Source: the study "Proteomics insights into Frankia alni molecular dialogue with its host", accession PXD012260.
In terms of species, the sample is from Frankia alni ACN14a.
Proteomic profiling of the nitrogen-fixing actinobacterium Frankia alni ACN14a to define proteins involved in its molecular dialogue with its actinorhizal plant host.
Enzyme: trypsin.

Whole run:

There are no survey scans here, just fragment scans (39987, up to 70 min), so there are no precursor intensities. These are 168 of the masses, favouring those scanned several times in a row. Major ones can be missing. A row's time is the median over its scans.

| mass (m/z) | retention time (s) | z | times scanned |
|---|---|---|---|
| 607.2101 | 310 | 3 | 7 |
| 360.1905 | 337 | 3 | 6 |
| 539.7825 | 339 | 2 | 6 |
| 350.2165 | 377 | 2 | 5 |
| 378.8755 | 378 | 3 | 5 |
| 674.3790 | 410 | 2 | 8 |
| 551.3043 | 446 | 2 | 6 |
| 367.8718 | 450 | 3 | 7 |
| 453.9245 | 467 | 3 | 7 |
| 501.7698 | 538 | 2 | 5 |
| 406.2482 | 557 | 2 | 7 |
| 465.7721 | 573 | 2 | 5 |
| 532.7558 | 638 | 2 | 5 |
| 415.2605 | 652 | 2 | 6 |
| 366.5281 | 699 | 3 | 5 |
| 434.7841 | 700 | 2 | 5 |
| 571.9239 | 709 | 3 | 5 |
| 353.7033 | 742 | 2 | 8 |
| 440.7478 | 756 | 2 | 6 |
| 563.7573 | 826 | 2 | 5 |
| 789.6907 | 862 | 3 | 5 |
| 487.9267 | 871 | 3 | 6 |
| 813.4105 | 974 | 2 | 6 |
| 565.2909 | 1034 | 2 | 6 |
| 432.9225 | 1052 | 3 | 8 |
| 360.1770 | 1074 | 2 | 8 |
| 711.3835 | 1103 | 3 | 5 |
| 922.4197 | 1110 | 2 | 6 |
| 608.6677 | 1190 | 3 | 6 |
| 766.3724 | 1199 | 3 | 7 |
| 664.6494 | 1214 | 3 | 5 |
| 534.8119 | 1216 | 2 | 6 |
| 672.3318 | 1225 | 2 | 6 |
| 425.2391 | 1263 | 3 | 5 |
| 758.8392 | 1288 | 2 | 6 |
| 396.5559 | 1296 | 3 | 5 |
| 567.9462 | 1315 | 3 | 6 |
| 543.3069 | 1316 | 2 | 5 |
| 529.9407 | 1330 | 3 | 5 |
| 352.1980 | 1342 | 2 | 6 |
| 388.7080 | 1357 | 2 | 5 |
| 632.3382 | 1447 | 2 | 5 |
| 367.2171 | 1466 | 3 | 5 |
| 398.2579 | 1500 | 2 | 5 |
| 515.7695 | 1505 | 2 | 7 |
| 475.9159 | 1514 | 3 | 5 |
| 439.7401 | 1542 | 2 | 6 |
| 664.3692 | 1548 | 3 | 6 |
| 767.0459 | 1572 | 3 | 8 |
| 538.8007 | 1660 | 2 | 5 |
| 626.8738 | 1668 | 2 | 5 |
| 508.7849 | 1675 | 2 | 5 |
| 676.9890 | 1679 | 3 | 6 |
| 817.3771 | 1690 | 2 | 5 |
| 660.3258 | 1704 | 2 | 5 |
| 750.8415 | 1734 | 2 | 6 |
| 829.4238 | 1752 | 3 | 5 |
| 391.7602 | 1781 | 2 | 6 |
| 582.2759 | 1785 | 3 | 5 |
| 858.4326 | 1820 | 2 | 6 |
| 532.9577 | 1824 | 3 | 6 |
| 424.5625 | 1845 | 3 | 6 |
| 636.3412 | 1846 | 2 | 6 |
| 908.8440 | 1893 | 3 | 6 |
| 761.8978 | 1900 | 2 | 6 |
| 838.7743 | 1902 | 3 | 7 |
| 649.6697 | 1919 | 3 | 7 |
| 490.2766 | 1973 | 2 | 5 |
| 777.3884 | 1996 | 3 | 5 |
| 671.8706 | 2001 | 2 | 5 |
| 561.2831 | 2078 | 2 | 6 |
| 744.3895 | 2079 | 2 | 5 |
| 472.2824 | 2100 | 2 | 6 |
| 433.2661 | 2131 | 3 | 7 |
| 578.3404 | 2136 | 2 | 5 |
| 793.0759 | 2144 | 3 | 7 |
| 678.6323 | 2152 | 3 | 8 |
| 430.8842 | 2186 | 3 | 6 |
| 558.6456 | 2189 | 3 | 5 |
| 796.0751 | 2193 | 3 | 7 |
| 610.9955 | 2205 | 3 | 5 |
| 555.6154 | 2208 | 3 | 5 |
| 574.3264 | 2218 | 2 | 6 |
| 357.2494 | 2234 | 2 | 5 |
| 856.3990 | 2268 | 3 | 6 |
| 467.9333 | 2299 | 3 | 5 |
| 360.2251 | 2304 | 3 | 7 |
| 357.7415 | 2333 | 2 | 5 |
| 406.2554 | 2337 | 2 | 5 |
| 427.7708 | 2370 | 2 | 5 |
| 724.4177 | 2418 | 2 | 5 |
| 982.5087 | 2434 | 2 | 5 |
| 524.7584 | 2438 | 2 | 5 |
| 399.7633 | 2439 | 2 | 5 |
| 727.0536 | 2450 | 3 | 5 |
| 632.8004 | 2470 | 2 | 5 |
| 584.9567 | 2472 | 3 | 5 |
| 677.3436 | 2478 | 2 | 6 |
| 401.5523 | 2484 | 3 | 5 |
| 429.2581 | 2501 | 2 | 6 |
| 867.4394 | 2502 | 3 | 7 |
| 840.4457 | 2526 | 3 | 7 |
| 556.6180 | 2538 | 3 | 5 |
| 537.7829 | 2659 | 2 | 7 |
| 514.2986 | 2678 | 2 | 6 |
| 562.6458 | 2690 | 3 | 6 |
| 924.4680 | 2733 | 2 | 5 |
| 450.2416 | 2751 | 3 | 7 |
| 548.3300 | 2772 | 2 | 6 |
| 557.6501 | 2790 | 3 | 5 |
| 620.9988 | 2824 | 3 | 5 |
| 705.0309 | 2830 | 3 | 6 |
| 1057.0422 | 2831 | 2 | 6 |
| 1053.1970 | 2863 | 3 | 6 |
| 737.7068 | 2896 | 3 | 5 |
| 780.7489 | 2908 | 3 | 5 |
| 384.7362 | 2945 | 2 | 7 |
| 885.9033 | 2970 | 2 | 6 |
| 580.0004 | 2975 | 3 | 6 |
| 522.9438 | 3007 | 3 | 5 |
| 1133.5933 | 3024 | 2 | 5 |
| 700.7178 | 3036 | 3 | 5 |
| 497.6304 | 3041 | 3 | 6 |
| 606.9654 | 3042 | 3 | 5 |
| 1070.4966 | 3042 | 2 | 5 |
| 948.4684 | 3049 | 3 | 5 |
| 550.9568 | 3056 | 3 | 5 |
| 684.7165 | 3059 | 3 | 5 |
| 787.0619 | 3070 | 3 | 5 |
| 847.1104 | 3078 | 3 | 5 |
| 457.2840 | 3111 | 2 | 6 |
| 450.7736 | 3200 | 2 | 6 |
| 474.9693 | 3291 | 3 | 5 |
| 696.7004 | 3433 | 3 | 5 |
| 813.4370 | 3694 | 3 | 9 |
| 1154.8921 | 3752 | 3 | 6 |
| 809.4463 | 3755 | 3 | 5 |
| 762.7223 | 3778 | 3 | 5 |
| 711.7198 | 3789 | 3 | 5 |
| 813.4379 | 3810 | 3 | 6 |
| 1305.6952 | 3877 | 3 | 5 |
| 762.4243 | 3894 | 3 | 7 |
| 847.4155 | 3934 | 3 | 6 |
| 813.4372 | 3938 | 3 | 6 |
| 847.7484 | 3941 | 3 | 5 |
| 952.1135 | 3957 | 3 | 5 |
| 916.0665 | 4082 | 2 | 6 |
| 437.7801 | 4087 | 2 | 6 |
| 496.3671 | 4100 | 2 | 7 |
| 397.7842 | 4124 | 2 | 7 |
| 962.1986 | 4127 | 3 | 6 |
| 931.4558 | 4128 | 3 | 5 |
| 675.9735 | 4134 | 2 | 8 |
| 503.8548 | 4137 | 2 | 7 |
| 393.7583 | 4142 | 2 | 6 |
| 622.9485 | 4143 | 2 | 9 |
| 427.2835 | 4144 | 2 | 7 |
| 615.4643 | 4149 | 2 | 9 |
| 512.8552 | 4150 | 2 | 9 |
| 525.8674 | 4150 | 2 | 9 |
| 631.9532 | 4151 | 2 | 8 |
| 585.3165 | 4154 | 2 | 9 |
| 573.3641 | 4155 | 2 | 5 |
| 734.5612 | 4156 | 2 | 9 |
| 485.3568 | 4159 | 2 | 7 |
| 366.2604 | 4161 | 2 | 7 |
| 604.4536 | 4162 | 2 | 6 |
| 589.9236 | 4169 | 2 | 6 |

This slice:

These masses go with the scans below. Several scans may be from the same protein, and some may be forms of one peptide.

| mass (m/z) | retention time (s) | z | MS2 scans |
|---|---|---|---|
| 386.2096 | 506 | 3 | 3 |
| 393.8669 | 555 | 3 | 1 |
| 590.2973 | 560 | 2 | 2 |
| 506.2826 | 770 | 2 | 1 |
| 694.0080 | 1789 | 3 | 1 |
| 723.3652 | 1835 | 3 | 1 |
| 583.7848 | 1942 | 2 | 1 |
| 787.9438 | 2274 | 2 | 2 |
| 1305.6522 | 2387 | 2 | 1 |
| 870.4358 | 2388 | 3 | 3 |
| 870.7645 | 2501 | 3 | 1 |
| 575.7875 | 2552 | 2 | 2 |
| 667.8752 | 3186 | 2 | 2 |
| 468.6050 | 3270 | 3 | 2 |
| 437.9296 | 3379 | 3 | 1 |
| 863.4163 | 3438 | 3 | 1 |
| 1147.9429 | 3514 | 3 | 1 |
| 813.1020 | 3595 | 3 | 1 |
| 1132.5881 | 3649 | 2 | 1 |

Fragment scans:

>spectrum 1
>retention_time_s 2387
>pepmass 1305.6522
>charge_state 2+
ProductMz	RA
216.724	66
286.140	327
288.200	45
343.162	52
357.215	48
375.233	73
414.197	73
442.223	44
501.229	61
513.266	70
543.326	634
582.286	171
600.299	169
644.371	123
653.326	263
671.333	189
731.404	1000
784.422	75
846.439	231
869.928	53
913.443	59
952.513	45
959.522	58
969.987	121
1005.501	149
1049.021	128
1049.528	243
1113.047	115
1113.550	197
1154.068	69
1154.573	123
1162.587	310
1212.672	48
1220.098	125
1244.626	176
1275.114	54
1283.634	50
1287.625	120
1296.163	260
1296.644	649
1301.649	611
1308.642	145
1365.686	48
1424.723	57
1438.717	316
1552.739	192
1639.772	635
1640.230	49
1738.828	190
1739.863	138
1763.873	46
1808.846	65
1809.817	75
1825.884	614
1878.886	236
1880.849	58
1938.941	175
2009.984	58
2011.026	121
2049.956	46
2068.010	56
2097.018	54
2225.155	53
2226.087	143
Likeliest peptide: AVDVGASAISVSNHGGNNLDSTPASIR with an M+1 precursor
Match probability: 0.99
Assignments:
b3: 286.140
y2: 288.200
internal NLD: 343.162
y3: 375.233
b5: 442.223
b6: 513.266
y5: 543.326
b7-H2O: 582.286
b7: 600.299
y6: 644.371
b8-H2O: 653.326
b8: 671.333
y7: 731.404
b9: 784.422
y8: 846.439
y17²⁺: 869.928
y18²⁺: 913.443
b11-H2O: 952.513
y9: 959.522
y19²⁺: 969.987
y20²⁺: 1005.501
y21²⁺: 1049.021
y21²⁺ M+1: 1049.528
y23²⁺: 1113.047
y23²⁺ M+1: 1113.550
y24-NH3²⁺: 1154.068
b13-NH3: 1154.573
y24²⁺: 1162.587
y25²⁺: 1220.098
y12: 1244.626
y13-H2O: 1283.634
precursor-H2O²⁺: 1296.163
precursor-NH3²⁺: 1296.644
y13: 1301.649
b14: 1308.642
b15: 1365.686
y14: 1438.717
y15: 1552.739
y16: 1639.772
y17: 1738.828
b19: 1763.873
y18-NH3: 1808.846
y18: 1825.884
b20: 1878.886
y19: 1938.941
y20: 2009.984
b22-NH3: 2049.956
y21: 2097.018

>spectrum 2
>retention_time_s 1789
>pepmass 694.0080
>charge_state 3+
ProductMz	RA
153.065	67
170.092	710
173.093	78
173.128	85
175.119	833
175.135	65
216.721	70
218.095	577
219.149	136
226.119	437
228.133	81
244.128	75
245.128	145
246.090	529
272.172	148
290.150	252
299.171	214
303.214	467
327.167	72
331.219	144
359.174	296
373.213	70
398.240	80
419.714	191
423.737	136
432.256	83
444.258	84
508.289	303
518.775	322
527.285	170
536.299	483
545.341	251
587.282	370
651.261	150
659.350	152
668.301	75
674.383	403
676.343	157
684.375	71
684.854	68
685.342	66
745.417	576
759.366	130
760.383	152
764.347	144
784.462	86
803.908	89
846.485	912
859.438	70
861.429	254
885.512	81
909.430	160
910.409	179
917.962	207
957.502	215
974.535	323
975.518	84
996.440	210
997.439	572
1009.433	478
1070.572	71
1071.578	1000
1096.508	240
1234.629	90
Likeliest peptide: NMIDKDEYPQTAELEKR
Match probability: 0.99
Assignments:
internal TA: 173.093
y1: 175.119
a2: 218.095
internal PQ: 226.119
internal DK: 244.128
b2: 246.090
y2: 303.214
internal PQT: 327.167
b3: 359.174
y6²⁺: 373.213
y7²⁺: 423.737
y3: 432.256
y9-H2O²⁺: 527.285
y9²⁺: 536.299
y4: 545.341
b11²⁺: 668.301
y5: 674.383
y6: 745.417
y13²⁺: 803.908
y14²⁺: 861.429
y15²⁺: 917.962
y8-NH3: 957.502
y8: 974.535
b8: 1009.433
y9: 1071.578
y10: 1234.629

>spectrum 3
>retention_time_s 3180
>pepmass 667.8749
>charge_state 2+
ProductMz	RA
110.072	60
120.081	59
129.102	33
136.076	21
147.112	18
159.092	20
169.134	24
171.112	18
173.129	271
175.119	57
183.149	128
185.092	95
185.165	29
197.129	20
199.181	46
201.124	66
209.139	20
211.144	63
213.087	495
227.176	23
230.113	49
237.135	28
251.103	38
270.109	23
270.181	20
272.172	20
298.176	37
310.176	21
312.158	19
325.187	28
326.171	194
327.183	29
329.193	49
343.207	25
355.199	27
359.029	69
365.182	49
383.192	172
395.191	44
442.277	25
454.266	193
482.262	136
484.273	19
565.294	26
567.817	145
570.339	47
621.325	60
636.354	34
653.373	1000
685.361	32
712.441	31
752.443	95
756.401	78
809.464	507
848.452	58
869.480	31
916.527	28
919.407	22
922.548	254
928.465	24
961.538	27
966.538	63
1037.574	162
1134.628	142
Likeliest peptide: SLPDLGVPNLGPR
Match probability: 0.99
Assignments:
internal VP-CO: 169.134
internal LG: 171.112
a2: 173.129
y1: 175.119
internal LP-CO: 183.149
internal PD-CO: 185.092
internal VP: 197.129
b2: 201.124
internal LP: 211.144
internal PD: 213.087
a3: 270.181
y2: 272.172
b3: 298.176
internal PNL: 325.187
internal LPD: 326.171
y3: 329.193
internal PDLG: 383.192
b4-H2O: 395.191
y4: 442.277
internal PDLGV: 482.262
b6-H2O: 565.294
y11²⁺: 567.817
y6: 653.373
y7: 752.443
y8: 809.464
y9: 922.548
y10: 1037.574
y11: 1134.628

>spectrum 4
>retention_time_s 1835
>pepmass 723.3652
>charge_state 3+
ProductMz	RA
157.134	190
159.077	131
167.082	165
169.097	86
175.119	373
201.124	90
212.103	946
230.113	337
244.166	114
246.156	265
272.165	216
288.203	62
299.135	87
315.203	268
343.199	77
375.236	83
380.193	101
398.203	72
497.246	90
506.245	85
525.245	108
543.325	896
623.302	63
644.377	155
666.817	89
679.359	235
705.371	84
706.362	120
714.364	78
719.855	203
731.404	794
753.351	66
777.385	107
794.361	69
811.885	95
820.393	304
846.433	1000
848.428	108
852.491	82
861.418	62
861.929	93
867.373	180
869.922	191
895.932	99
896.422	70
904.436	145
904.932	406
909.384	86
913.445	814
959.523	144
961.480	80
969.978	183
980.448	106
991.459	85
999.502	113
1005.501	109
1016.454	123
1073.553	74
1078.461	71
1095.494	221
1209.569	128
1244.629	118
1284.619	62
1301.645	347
Likeliest peptide: ASAISVSNHGGNNLDSTPASIR
Match probability: 0.99
Assignments:
b2: 159.077
internal PA: 169.097
y1: 175.119
internal IS: 201.124
b3-H2O: 212.103
b3: 230.113
y5²⁺: 272.165
y2: 288.203
a4: 315.203
b4: 343.199
y3: 375.236
y5: 543.325
y6: 644.377
y14²⁺: 719.855
y7: 731.404
y16-NH3²⁺: 811.885
y16²⁺: 820.393
y8: 846.433
y17-NH3²⁺: 861.418
y17²⁺: 869.922
y18-H2O²⁺: 904.436
y18-NH3²⁺: 904.932
y18²⁺: 913.445
y9: 959.523
y19-NH3²⁺: 961.480
y19²⁺: 969.978
y20²⁺: 1005.501
y10: 1073.553
b13: 1209.569
y12: 1244.629
y13-NH3: 1284.619
y13: 1301.645

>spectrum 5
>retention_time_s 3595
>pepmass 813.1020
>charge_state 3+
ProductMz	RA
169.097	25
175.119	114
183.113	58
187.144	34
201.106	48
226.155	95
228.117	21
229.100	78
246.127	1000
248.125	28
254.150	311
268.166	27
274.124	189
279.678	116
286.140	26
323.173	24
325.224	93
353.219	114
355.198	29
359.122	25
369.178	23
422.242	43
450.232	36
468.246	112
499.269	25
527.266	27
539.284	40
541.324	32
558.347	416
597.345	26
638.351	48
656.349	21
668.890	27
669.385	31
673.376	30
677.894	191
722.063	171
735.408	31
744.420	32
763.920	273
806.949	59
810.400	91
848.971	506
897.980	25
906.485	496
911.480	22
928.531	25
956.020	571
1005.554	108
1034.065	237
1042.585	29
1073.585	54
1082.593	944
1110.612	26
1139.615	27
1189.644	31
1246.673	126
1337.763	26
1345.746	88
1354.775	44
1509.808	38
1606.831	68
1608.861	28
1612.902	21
Likeliest peptide: C[Carbamidomethyl]LPGVVDAVGDQVEVLLDGGIRR
Match probability: 0.99
Assignments:
y1: 175.119
a2: 246.127
internal PGV: 254.150
internal LPG: 268.166
b2: 274.124
y5²⁺: 279.678
internal VDA: 286.140
internal PGVV: 353.219
internal PGVVD: 468.246
a5: 499.269
b5: 527.266
internal PGVVDA: 539.284
y5-NH3: 541.324
y5: 558.347
y6-NH3: 656.349
y12-H2O²⁺: 668.890
y12-NH3²⁺: 669.385
y6: 673.376
y12²⁺: 677.894
y21³⁺: 722.063
y13²⁺: 735.408
y14²⁺: 763.920
y16²⁺: 848.971
y17-NH3²⁺: 897.980
y17²⁺: 906.485
y18²⁺: 956.020
y19²⁺: 1005.554
y20²⁺: 1034.065
y21-H2O²⁺: 1073.585
y21²⁺: 1082.593
y12-NH3: 1337.763
y12: 1354.775
y14-NH3: 1509.808
y15-NH3: 1608.861

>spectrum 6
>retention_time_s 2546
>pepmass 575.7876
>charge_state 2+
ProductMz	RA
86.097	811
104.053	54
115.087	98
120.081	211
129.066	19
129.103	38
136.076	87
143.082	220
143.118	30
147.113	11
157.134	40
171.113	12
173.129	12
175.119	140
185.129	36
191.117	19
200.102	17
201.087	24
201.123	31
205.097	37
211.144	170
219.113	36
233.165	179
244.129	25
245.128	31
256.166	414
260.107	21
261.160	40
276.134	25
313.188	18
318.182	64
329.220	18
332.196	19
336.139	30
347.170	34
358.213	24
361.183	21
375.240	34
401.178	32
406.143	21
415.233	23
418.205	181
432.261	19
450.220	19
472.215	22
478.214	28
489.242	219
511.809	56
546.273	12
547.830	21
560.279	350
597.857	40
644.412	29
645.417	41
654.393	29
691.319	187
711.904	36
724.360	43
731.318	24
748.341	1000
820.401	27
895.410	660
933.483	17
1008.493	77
Likeliest peptide: AALFGMAAGGER
Match probability: 0.99
Assignments:
immonium L/I: 86.097
immonium M: 104.053
a2: 115.087
immonium F: 120.081
internal AG: 129.066
b2: 143.082
internal AL-CO: 157.134
y1: 175.119
internal AL: 185.129
internal AAG: 200.102
internal FG: 205.097
internal LF-CO: 233.165
b3: 256.166
internal GMA: 260.107
internal LF: 261.160
internal LFG: 318.182
internal ALF: 332.196
internal FGM: 336.139
y3: 361.183
y4-NH3: 401.178
y4: 418.205
y5-NH3: 472.215
y5: 489.242
y6: 560.279
y7: 691.319
y8-NH3: 731.318
y8: 748.341
y9: 895.410
y10: 1008.493

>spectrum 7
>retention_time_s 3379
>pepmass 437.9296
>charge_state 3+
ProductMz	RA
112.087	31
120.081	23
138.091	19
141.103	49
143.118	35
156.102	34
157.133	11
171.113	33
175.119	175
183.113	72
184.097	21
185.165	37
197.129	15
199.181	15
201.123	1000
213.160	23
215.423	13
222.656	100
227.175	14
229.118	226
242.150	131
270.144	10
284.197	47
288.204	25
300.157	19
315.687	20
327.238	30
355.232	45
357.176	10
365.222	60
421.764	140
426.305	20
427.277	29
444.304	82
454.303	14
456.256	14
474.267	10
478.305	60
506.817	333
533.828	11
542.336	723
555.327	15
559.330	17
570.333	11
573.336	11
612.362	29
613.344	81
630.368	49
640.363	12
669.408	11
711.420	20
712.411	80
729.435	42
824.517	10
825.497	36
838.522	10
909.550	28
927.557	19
Likeliest peptide: DLAGLLVADLRR
Match probability: 0.99
Assignments:
immonium R-NH3: 112.087
internal GL-CO: 143.118
internal GL: 171.113
y1: 175.119
internal LV-CO: 185.165
internal LL-CO: 199.181
a2: 201.123
internal LV: 213.160
y3²⁺: 222.656
internal LL: 227.175
b2: 229.118
internal LAG: 242.150
internal GLL: 284.197
b3: 300.157
y5²⁺: 315.687
internal LAGL: 355.232
b4: 357.176
y6²⁺: 365.222
y7²⁺: 421.764
y3-NH3: 427.277
y3: 444.304
internal ADLR: 456.256
y8²⁺: 478.305
y9²⁺: 506.817
y10²⁺: 542.336
y4: 559.330
y5-H2O: 612.362
y5-NH3: 613.344
y5: 630.368
y6-H2O: 711.420
y6-NH3: 712.411
y6: 729.435
y7-H2O: 824.517
y7-NH3: 825.497

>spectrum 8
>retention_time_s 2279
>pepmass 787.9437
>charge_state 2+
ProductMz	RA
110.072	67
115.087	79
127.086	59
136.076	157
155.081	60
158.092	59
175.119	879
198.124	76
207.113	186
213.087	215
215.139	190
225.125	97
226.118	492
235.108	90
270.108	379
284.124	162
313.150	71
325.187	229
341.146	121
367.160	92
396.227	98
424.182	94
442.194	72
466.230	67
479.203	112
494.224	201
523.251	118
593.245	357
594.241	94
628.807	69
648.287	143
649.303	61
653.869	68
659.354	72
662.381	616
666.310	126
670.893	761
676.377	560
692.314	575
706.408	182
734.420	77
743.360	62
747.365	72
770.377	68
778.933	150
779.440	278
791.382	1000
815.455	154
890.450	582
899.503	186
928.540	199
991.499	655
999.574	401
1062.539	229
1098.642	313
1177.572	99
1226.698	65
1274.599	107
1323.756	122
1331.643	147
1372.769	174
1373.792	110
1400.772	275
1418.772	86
Likeliest peptide: YAPQVALRPGYLAR
Match probability: 0.90
Assignments:
internal PG-CO: 127.086
immonium Y: 136.076
internal PG: 155.081
y1-NH3: 158.092
y1: 175.119
internal PQ-CO: 198.124
a2: 207.113
internal PQ: 226.118
b2: 235.108
internal PQV: 325.187
internal APQV: 396.227
y6-NH3: 659.354
y12-NH3²⁺: 662.381
y12²⁺: 670.893
y6: 676.377
y13²⁺: 706.408
precursor-H2O²⁺: 778.933
precursor-H2O²⁺ M+1: 779.440
y7-NH3: 815.455
b8: 899.503
y8-NH3: 928.540
y9-NH3: 999.574
y10-NH3: 1098.642
y11-NH3: 1226.698
y12-NH3: 1323.756
a13: 1372.769
b13: 1400.772

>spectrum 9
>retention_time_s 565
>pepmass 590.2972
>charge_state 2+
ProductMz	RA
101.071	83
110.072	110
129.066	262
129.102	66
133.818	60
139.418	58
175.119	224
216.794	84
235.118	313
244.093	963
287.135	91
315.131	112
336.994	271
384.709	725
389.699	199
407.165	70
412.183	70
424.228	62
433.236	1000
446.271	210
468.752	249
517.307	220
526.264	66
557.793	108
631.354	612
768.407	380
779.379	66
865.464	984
Likeliest peptide: GADAPHNAAVTR
Match probability: 0.99
Assignments:
a2: 101.071
immonium H: 110.072
b2: 129.066
y1: 175.119
internal PH: 235.118
b3: 244.093
a4: 287.135
b4: 315.131
y7²⁺: 384.709
b5: 412.183
y8-H2O²⁺: 424.228
y8²⁺: 433.236
y4: 446.271
y9²⁺: 468.752
y5: 517.307
y10²⁺: 526.264
y6: 631.354
y7: 768.407
y8: 865.464

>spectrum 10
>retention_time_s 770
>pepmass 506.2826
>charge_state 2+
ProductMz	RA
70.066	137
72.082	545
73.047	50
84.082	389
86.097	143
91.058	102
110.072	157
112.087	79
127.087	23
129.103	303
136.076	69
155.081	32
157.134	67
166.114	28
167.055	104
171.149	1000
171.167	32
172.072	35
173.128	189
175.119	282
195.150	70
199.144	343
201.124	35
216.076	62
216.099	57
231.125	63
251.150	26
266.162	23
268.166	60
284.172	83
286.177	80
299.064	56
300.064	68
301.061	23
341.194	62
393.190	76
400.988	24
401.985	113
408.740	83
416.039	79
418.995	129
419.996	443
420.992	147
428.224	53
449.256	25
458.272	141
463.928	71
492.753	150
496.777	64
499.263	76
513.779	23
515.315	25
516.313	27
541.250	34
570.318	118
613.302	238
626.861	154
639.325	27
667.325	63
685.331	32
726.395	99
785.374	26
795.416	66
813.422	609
Likeliest peptide: VVSINASGHK
Match probability: 0.99
Assignments:
immonium V: 72.082
immonium K-NH3: 84.082
immonium L/I: 86.097
immonium H: 110.072
y1-H2O: 129.103
a2: 171.149
internal SI-CO: 173.128
b2: 199.144
internal SI: 201.124
internal ASG: 216.099
y2-H2O: 266.162
b3-H2O: 268.166
y2: 284.172
b3: 286.177
y3: 341.194
y4: 428.224
y5: 499.263
y6: 613.302
y7: 726.395
y8-H2O: 795.416
y8: 813.422

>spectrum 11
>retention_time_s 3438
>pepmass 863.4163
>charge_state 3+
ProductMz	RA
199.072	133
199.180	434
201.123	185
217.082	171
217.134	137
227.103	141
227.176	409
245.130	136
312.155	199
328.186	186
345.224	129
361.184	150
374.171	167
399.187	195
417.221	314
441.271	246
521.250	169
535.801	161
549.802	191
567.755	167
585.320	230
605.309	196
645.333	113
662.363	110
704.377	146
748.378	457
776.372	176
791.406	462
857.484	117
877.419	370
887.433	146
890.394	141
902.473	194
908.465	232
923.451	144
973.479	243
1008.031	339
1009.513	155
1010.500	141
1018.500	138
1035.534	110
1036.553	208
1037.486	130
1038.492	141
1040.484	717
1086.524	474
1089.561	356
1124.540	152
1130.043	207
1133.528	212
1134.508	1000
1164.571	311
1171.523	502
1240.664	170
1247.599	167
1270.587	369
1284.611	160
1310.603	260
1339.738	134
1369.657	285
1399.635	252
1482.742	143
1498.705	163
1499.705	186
Likeliest peptide: ESISPETAYQIVHDELMLDGNAR
Match probability: 0.99
Assignments:
b2-H2O: 199.072
b2: 217.082
b3-H2O: 312.155
b4-H2O: 399.187
y4: 417.221
y6: 645.333
y7: 776.372
y15²⁺: 887.433
y17²⁺: 973.479
y9: 1018.500
b19²⁺: 1086.524
y20²⁺: 1130.043
y10: 1133.528
y11: 1270.587
y12: 1369.657
y13: 1482.742
Looks chimeric with: LIVDLMYEGGISQMR (2+, m/z 862.94): b2 227.176, b4 441.271, y4 521.250, y7 748.378, y8 877.419, y9 1040.484, y10 1171.523, y11 1284.611, y12 1399.635, y13 1498.705

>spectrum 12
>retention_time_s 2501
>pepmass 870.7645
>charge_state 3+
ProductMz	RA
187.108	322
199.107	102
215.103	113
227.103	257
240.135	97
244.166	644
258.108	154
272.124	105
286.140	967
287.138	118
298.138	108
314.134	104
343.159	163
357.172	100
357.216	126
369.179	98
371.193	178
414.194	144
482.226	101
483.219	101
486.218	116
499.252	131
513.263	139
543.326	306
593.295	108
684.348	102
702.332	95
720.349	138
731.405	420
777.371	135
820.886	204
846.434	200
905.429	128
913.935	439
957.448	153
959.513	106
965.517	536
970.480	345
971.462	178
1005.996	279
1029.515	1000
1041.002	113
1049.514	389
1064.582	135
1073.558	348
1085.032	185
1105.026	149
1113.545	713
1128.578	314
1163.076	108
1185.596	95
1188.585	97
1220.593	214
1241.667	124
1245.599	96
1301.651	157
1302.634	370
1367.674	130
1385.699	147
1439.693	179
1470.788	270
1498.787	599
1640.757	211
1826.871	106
Against scan 4, this peptide measures about 442.20 Da heavier. The peaks in common include scan 4's y5, y7, y8, y9 and y10.
Likeliest peptide: AVDVGASAISVSNHGGN[Deamidated]NLDSTPASIR
Match probability: 0.95
Assignments:
internal SV: 187.108
internal TP: 199.107
internal VD: 215.103
internal DVG: 272.124
b3: 286.140
internal N[Deamidated]NL: 343.159
internal VDVG: 371.193
b6: 513.263
y5: 543.326
y14²⁺: 720.349
y7: 731.405
y15²⁺: 777.371
y16²⁺: 820.886
y8: 846.434
y18-NH3²⁺: 905.429
y18²⁺: 913.935
y9: 959.513
y19²⁺: 970.480
y20²⁺: 1005.996
y21-NH3²⁺: 1041.002
y21²⁺: 1049.514
y10: 1073.558
y22²⁺: 1085.032
y23-NH3²⁺: 1105.026
y23²⁺: 1113.545
y24²⁺: 1163.076
y11: 1188.585
y25²⁺: 1220.593
y12: 1245.599
y13: 1302.634
y14: 1439.693
y16: 1640.757
y18: 1826.871

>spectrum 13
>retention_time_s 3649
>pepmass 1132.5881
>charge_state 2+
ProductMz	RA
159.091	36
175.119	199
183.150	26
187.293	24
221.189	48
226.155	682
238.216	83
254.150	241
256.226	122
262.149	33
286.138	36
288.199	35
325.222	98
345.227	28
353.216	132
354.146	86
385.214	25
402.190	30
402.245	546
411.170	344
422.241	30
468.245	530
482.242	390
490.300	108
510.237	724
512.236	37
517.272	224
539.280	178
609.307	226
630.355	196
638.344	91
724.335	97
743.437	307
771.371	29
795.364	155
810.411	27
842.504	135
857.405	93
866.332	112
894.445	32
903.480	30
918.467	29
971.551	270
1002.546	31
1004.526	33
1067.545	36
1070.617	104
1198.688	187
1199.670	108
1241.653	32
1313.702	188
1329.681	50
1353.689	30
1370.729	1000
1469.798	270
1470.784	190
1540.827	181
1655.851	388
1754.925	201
Likeliest peptide: C[Pyro-carbamidomethyl]LPGVVDAVGDQVEVLLDGGIR
Match probability: 0.70
Assignments:
y1: 175.119
internal PGV: 254.150
internal VDA: 286.138
y2: 288.199
y3: 345.227
internal PGVV: 353.216
b3: 354.146
y4-NH3: 385.214
y4: 402.245
b4: 411.170
internal PGVVD: 468.245
a5: 482.242
b5: 510.237
y5: 517.272
internal PGVVDA: 539.280
b6: 609.307
y6: 630.355
b7: 724.335
y7: 743.437
b8: 795.364
y8: 842.504
b9: 894.445
y9: 971.551
y20²⁺: 1004.526
y10: 1070.617
y11: 1198.688
y12: 1313.702
y13-NH3: 1353.689
y13: 1370.729
y14: 1469.798
y15: 1540.827
y16: 1655.851
y17: 1754.925

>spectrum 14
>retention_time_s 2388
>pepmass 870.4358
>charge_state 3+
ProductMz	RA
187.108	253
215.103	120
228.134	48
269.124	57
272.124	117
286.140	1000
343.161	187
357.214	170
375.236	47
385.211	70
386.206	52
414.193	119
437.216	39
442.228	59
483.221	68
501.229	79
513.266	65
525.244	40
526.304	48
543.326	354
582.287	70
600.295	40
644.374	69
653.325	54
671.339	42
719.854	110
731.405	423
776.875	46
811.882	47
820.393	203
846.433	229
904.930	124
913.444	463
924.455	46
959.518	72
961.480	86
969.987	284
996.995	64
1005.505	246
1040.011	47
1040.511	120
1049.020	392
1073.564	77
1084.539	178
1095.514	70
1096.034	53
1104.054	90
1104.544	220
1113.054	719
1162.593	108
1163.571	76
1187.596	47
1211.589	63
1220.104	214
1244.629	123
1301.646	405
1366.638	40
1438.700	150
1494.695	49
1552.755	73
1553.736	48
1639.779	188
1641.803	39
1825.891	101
Relative to scan 12, the neutral mass is about 0.99 Da lighter. The peaks in common include scan 12's b3, b6, y5, y7, y8, y9 and y10. Shifted by that mass, divided by the ion's charge: scan 12's y11 to 1187.596, y12 to 1244.629, y13 to 1301.646, y14 to 1438.700, y14²⁺ to 719.854.
Likeliest peptide: AVDVGASAISVSNHGGNNLDSTPASIR
Match probability: 0.99
Assignments:
internal SV: 187.108
internal VD: 215.103
internal NL: 228.134
internal DVG: 272.124
b3: 286.140
internal NLD: 343.161
a4: 357.214
y3: 375.236
b4: 385.211
b5: 442.228
b6: 513.266
y5-NH3: 526.304
y5: 543.326
b7-H2O: 582.287
b7: 600.295
y6: 644.374
b8-H2O: 653.325
b8: 671.339
y14²⁺: 719.854
y7: 731.405
y15²⁺: 776.875
y16-NH3²⁺: 811.882
y16²⁺: 820.393
y8: 846.433
y18-NH3²⁺: 904.930
y18²⁺: 913.444
y9: 959.518
y19-NH3²⁺: 961.480
y19²⁺: 969.987
y20-NH3²⁺: 996.995
y20²⁺: 1005.505
y21-H2O²⁺: 1040.011
y21-NH3²⁺: 1040.511
y21²⁺: 1049.020
y10: 1073.564
y22²⁺: 1084.539
y23-H2O²⁺: 1104.054
y23-NH3²⁺: 1104.544
y23²⁺: 1113.054
y24²⁺: 1162.593
y11: 1187.596
y25-NH3²⁺: 1211.589
y25²⁺: 1220.104
y12: 1244.629
y13: 1301.646
y14: 1438.700
y15: 1552.755
y16: 1639.779
y18: 1825.891

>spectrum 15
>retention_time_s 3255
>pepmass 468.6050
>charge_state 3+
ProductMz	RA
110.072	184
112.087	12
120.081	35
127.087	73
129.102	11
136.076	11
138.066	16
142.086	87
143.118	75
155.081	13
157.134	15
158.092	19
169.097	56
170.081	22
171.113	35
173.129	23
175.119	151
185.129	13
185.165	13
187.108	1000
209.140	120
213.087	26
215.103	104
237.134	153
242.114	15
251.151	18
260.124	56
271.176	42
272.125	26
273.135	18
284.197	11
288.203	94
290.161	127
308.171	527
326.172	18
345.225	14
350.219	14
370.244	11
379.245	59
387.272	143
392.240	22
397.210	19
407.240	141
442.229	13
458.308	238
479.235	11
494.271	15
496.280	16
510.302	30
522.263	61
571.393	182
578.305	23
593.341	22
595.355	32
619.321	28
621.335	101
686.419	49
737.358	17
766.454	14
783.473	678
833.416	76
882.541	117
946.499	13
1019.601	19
Likeliest peptide: DVGIHVPDIAVLR
Match probability: 0.99
Assignments:
immonium H: 110.072
immonium R-NH3: 112.087
internal GI-CO: 143.118
internal IA-CO: 157.134
y1-NH3: 158.092
internal GI: 171.113
y1: 175.119
internal IA: 185.129
a2: 187.108
internal HV-CO: 209.140
internal PD: 213.087
b2: 215.103
internal HV: 237.134
internal IH: 251.151
y2-NH3: 271.176
b3: 272.125
internal IAV: 284.197
y2: 288.203
internal GIH: 308.171
internal PDI: 326.172
internal IHV: 350.219
y3-NH3: 370.244
y3: 387.272
y7²⁺: 392.240
internal PDIA: 397.210
internal VGIH: 407.240
y4: 458.308
a5: 494.271
internal PDIAV: 496.280
y9²⁺: 510.302
b5: 522.263
y5: 571.393
a6: 593.341
y11²⁺: 595.355
b6: 621.335
y6: 686.419
y7: 783.473
b8: 833.416
y8: 882.541
b9: 946.499
y9: 1019.601

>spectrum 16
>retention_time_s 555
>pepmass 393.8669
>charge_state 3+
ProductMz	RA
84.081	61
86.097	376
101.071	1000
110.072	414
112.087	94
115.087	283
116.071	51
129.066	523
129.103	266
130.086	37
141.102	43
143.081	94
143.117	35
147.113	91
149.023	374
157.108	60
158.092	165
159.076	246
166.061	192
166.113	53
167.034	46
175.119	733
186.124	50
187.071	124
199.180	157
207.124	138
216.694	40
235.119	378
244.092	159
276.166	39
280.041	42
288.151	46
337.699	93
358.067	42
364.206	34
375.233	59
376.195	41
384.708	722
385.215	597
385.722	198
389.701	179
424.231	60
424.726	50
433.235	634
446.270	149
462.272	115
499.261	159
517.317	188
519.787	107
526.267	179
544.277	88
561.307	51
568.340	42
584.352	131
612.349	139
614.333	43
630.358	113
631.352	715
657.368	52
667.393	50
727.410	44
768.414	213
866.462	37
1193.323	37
Same neutral mass as scan 9, in a different charge state and at about the same time. Recurring here: scan 9's b3, y1, y4, y6, y7, y7²⁺, y8²⁺ and y10²⁺.
Likeliest peptide: GADAPHNAAVTR
Match probability: 0.99
Assignments:
a2: 101.071
immonium H: 110.072
immonium R-NH3: 112.087
internal AA-CO: 115.087
b2: 129.066
internal AA: 143.081
y1-H2O: 157.108
y1-NH3: 158.092
internal AD-CO: 159.076
y1: 175.119
internal AD: 187.071
internal PH-CO: 207.124
internal PH: 235.119
b3: 244.092
y2: 276.166
y3: 375.233
y7-NH3²⁺: 376.195
y7²⁺: 384.708
y8-H2O²⁺: 424.231
y8-NH3²⁺: 424.726
y8²⁺: 433.235
y4: 446.270
y10²⁺: 526.267
y6: 631.352
y7: 768.414

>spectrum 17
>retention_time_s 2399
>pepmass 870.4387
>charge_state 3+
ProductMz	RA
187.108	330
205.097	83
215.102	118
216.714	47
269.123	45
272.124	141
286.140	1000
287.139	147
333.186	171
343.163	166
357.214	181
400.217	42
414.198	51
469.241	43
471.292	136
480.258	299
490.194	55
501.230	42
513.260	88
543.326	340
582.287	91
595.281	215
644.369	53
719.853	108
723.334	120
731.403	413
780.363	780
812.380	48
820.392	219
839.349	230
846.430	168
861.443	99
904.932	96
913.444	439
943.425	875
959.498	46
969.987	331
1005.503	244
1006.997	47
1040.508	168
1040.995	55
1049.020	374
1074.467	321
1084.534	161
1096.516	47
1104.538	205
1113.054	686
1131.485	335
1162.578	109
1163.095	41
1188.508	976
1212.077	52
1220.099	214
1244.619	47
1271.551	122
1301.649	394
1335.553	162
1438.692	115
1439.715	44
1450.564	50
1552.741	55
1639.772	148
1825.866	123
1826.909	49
The same precursor as scan 14 and at about the same time. Shared peaks include that scan's y18²⁺, y19²⁺, y20²⁺, y21²⁺, y22²⁺, y23²⁺, y24²⁺ and y25²⁺.
Likeliest peptide: AVDVGASAISVSNHGGNNLDSTPASIR
Match probability: 0.99
Assignments:
internal SV: 187.108
internal VD: 215.102
internal DVG: 272.124
b3: 286.140
internal NLD: 343.163
y9²⁺: 480.258
b6: 513.260
y5: 543.326
b7-H2O: 582.287
y6: 644.369
y14²⁺: 719.853
y7: 731.403
y16²⁺: 820.392
y8: 846.430
y18-NH3²⁺: 904.932
y18²⁺: 913.444
y9: 959.498
y19²⁺: 969.987
y20²⁺: 1005.503
y21-NH3²⁺: 1040.508
y21²⁺: 1049.020
y22²⁺: 1084.534
y23-NH3²⁺: 1104.538
y23²⁺: 1113.054
y24²⁺: 1162.578
y25²⁺: 1220.099
y12: 1244.619
y13: 1301.649
y14: 1438.692
y15: 1552.741
y16: 1639.772
y18: 1825.866
Looks chimeric with: FGSDM[Oxidation]GGMYGQDFSAR (2+, m/z 871.35): b2 205.097, y3 333.186, y5 595.281, y7 780.363, y8 943.425, y9 1074.467, y10 1131.485, y11 1188.508, y13 1450.564

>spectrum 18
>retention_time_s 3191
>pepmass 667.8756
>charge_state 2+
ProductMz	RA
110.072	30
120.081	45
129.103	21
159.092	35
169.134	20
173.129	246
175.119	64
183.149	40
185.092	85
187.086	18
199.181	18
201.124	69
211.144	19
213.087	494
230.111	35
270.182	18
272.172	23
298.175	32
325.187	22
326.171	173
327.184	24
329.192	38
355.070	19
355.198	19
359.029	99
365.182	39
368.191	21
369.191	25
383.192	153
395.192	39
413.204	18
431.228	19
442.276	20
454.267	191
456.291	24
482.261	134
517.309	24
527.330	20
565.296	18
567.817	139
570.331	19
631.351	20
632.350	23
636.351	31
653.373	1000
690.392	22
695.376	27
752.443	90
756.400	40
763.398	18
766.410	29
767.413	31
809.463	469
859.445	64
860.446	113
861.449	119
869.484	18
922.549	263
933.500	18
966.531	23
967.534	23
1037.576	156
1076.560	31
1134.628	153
Same precursor as scan 3 and at about the same time. Recurring here: scan 3's y4, y6, y7, y8, y9, y10, y11 and y11²⁺.
Likeliest peptide: SLPDLGVPNLGPR
Match probability: 0.99
Assignments:
a2: 173.129
y1: 175.119
internal LP-CO: 183.149
internal PD-CO: 185.092
b2: 201.124
internal LP: 211.144
internal PD: 213.087
a3: 270.182
y2: 272.172
b3: 298.175
internal LPD: 326.171
y3: 329.192
internal GVPN: 368.191
internal PDLG: 383.192
b4-H2O: 395.192
b4: 413.204
y4: 442.276
internal PDLGV: 482.261
b6-H2O: 565.296
y11²⁺: 567.817
y6-NH3: 636.351
y6: 653.373
y7: 752.443
y8: 809.463
y9: 922.549
y10: 1037.576
y11: 1134.628
Looks chimeric with: VPAGVGDVAASTLPMNGLTAR (3+, m/z 666.35): b4 325.187, y5 517.309, y6 631.351, b8 695.376, b9 766.410, y8 859.445

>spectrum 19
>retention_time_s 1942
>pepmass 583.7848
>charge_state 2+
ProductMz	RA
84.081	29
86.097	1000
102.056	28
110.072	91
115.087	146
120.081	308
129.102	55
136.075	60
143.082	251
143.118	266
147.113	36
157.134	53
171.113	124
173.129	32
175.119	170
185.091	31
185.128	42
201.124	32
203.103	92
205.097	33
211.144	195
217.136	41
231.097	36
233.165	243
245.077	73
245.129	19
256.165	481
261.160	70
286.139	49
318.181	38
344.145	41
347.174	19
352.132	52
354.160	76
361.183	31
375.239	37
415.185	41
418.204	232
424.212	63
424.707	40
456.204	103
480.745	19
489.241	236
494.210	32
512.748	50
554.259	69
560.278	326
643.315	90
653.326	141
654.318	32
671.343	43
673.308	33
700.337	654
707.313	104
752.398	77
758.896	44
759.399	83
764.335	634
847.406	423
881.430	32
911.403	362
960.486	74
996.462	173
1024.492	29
Relative to scan 6, the neutral mass is about 15.99 Da heavier. Recurring here: scan 6's b2, b3, y1, y3, y4, y5 and y6. Moved by the same mass: scan 6's y7 to 707.313, y8 to 764.335, y9 to 911.403, y10 to 1024.492.
Likeliest peptide: AALFGM[Oxidation]AAGGER
Match probability: 0.99
Assignments:
immonium L/I: 86.097
immonium E: 102.056
a2: 115.087
immonium F: 120.081
b2: 143.082
internal AL-CO: 157.134
y1: 175.119
internal AL: 185.128
internal FG: 205.097
internal LF-CO: 233.165
b3: 256.165
internal LF: 261.160
internal LFG: 318.181
internal FGM[Oxidation]: 352.132
y7²⁺: 354.160
y3: 361.183
y4: 418.204
y9²⁺: 456.204
y10-CH4SO²⁺: 480.745
y5: 489.241
y10²⁺: 512.748
y6: 560.278
y7-CH4SO: 643.315
y8-CH4SO: 700.337
y7: 707.313
y8: 764.335
y9-CH4SO: 847.406
y9: 911.403
y10-CH4SO: 960.486
y10: 1024.492

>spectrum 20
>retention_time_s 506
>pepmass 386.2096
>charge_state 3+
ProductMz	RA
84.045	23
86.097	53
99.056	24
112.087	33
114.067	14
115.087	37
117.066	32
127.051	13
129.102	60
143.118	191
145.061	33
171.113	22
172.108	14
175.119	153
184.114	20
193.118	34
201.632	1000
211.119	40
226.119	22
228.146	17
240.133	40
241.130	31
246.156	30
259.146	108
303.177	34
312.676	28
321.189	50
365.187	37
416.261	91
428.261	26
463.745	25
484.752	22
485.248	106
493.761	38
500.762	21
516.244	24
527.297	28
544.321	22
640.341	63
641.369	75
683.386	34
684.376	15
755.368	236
Likeliest peptide: GITRPDDARR
Match probability: 0.98
Assignments:
immonium L/I: 86.097
immonium R-NH3: 112.087
a2: 143.118
b2: 171.113
y1: 175.119
y3-NH3²⁺: 193.118
y3²⁺: 201.632
internal AR: 228.146
y4²⁺: 259.146
y6²⁺: 365.187
b4: 428.261
y8-H2O²⁺: 484.752
y8-NH3²⁺: 485.248
y8²⁺: 493.761
b6: 640.341
b7: 755.368

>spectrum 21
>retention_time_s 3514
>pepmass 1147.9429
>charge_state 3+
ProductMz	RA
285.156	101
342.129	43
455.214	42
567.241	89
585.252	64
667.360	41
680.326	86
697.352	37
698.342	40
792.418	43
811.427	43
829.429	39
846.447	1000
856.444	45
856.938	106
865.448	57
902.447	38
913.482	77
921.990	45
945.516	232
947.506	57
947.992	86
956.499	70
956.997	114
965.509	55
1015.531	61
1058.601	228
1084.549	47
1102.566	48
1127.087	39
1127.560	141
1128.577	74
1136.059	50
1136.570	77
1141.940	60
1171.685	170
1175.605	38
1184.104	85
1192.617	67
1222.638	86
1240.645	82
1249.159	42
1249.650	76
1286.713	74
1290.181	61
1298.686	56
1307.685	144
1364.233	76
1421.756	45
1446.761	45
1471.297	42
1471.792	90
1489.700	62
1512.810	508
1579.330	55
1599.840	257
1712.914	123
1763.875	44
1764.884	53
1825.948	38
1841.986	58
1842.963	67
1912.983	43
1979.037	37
Likeliest peptide: QGVSETLLGLGHASLHELSPEDILVPAGFAIDR
Match probability: 0.99
Assignments:
b3: 285.156
internal PED: 342.129
internal PEDI: 455.214
b6-NH3: 585.252
b7-H2O: 697.352
b7-NH3: 698.342
b16-NH3²⁺: 792.418
b8-NH3: 811.427
y8-NH3: 829.429
y8: 846.447
b17-H2O²⁺: 856.444
b17-NH3²⁺: 856.938
b17²⁺: 865.448
b18-NH3²⁺: 913.482
b18²⁺: 921.990
y9: 945.516
b19-H2O²⁺: 956.499
b19-NH3²⁺: 956.997
b19²⁺: 965.509
y10: 1058.601
b22-NH3²⁺: 1127.560
b22²⁺: 1136.059
b22²⁺ M+1: 1136.570
precursor-H2O³⁺: 1141.940
y11: 1171.685
b12-NH3: 1175.605
b23-NH3²⁺: 1184.104
y23²⁺: 1222.638
b24-NH3²⁺: 1240.645
b24²⁺: 1249.159
y12: 1286.713
b25-NH3²⁺: 1290.181
b25²⁺: 1298.686
y25²⁺: 1307.685
y26²⁺: 1364.233
b15-NH3: 1446.761
y28²⁺: 1471.297
y28²⁺ M+1: 1471.792
y14: 1512.810
y30²⁺: 1579.330
y15: 1599.840
y16: 1712.914
b18-NH3: 1825.948
b18: 1842.963
b19-NH3: 1912.983
y18: 1979.037

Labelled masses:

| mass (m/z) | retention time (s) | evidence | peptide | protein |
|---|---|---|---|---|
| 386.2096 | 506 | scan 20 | GITRPDDARR | FMN-dependent alpha-hydroxy acid dehydrogenase (Q0RJT8) |
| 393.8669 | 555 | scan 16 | GADAPHNAAVTR | trpD |
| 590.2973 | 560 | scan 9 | GADAPHNAAVTR | trpD |
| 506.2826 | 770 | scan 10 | VVSINASGHK | gadB |
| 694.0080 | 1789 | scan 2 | NMIDKDEYPQTAELEKR | gadB |
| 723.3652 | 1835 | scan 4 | ASAISVSNHGGNNLDSTPASIR | FMN-dependent alpha-hydroxy acid dehydrogenase (Q0RJT8) |
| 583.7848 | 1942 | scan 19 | AALFGM[Oxidation]AAGGER | FMN-dependent alpha-hydroxy acid dehydrogenase (Q0RJT8) |
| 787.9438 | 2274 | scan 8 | YAPQVALRPGYLAR | FMN-dependent alpha-hydroxy acid dehydrogenase (Q0RJT8) |
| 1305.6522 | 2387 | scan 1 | AVDVGASAISVSNHGGNNLDSTPASIR with an M+1 precursor | FMN-dependent alpha-hydroxy acid dehydrogenase (Q0RJT8) |
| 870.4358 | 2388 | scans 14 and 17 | AVDVGASAISVSNHGGNNLDSTPASIR | FMN-dependent alpha-hydroxy acid dehydrogenase (Q0RJT8) |
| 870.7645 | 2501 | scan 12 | AVDVGASAISVSNHGGN[Deamidated]NLDSTPASIR | FMN-dependent alpha-hydroxy acid dehydrogenase (Q0RJT8) |
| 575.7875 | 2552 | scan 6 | AALFGMAAGGER | FMN-dependent alpha-hydroxy acid dehydrogenase (Q0RJT8) |
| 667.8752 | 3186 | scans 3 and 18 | SLPDLGVPNLGPR | FMN-dependent alpha-hydroxy acid dehydrogenase (Q0RJT8) |
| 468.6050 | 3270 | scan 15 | DVGIHVPDIAVLR | trpD |
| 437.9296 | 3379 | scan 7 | DLAGLLVADLRR | gadB |
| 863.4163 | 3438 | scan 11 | ESISPETAYQIVHDELMLDGNAR | gadB |
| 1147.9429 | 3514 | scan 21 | QGVSETLLGLGHASLHELSPEDILVPAGFAIDR | FMN-dependent alpha-hydroxy acid dehydrogenase (Q0RJT8) |
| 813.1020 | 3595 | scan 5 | C[Carbamidomethyl]LPGVVDAVGDQVEVLLDGGIRR | FMN-dependent alpha-hydroxy acid dehydrogenase (Q0RJT8) |
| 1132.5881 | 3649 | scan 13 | C[Pyro-carbamidomethyl]LPGVVDAVGDQVEVLLDGGIR (uncertain) | FMN-dependent alpha-hydroxy acid dehydrogenase (Q0RJT8), if the peptide is right |

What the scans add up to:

- Scans 1, 3, 4, 5, 6, 8, 12, 14, 17, 18, 19, 20 and 21: 8 peptides of FMN-dependent alpha-hydroxy acid dehydrogenase (FRAAL3579, Q0RJT8). These scans cover residues 186-199, 205-217, 257-316, 336-347 and 358-390 of its 392 residues. Scan 13 may belong here too.
- Scans 2, 7, 10 and 11: 4 peptides of Glutamate decarboxylase (gadB, Q0RTP2). These scans cover residues 39-61, 87-103, 270-279 and 431-442 of its 468 residues.
- Scans 9, 15 and 16: 2 peptides of Anthranilate phosphoribosyltransferase (trpD, Q0RFI3). These scans cover residues 270-294 of its 369 residues.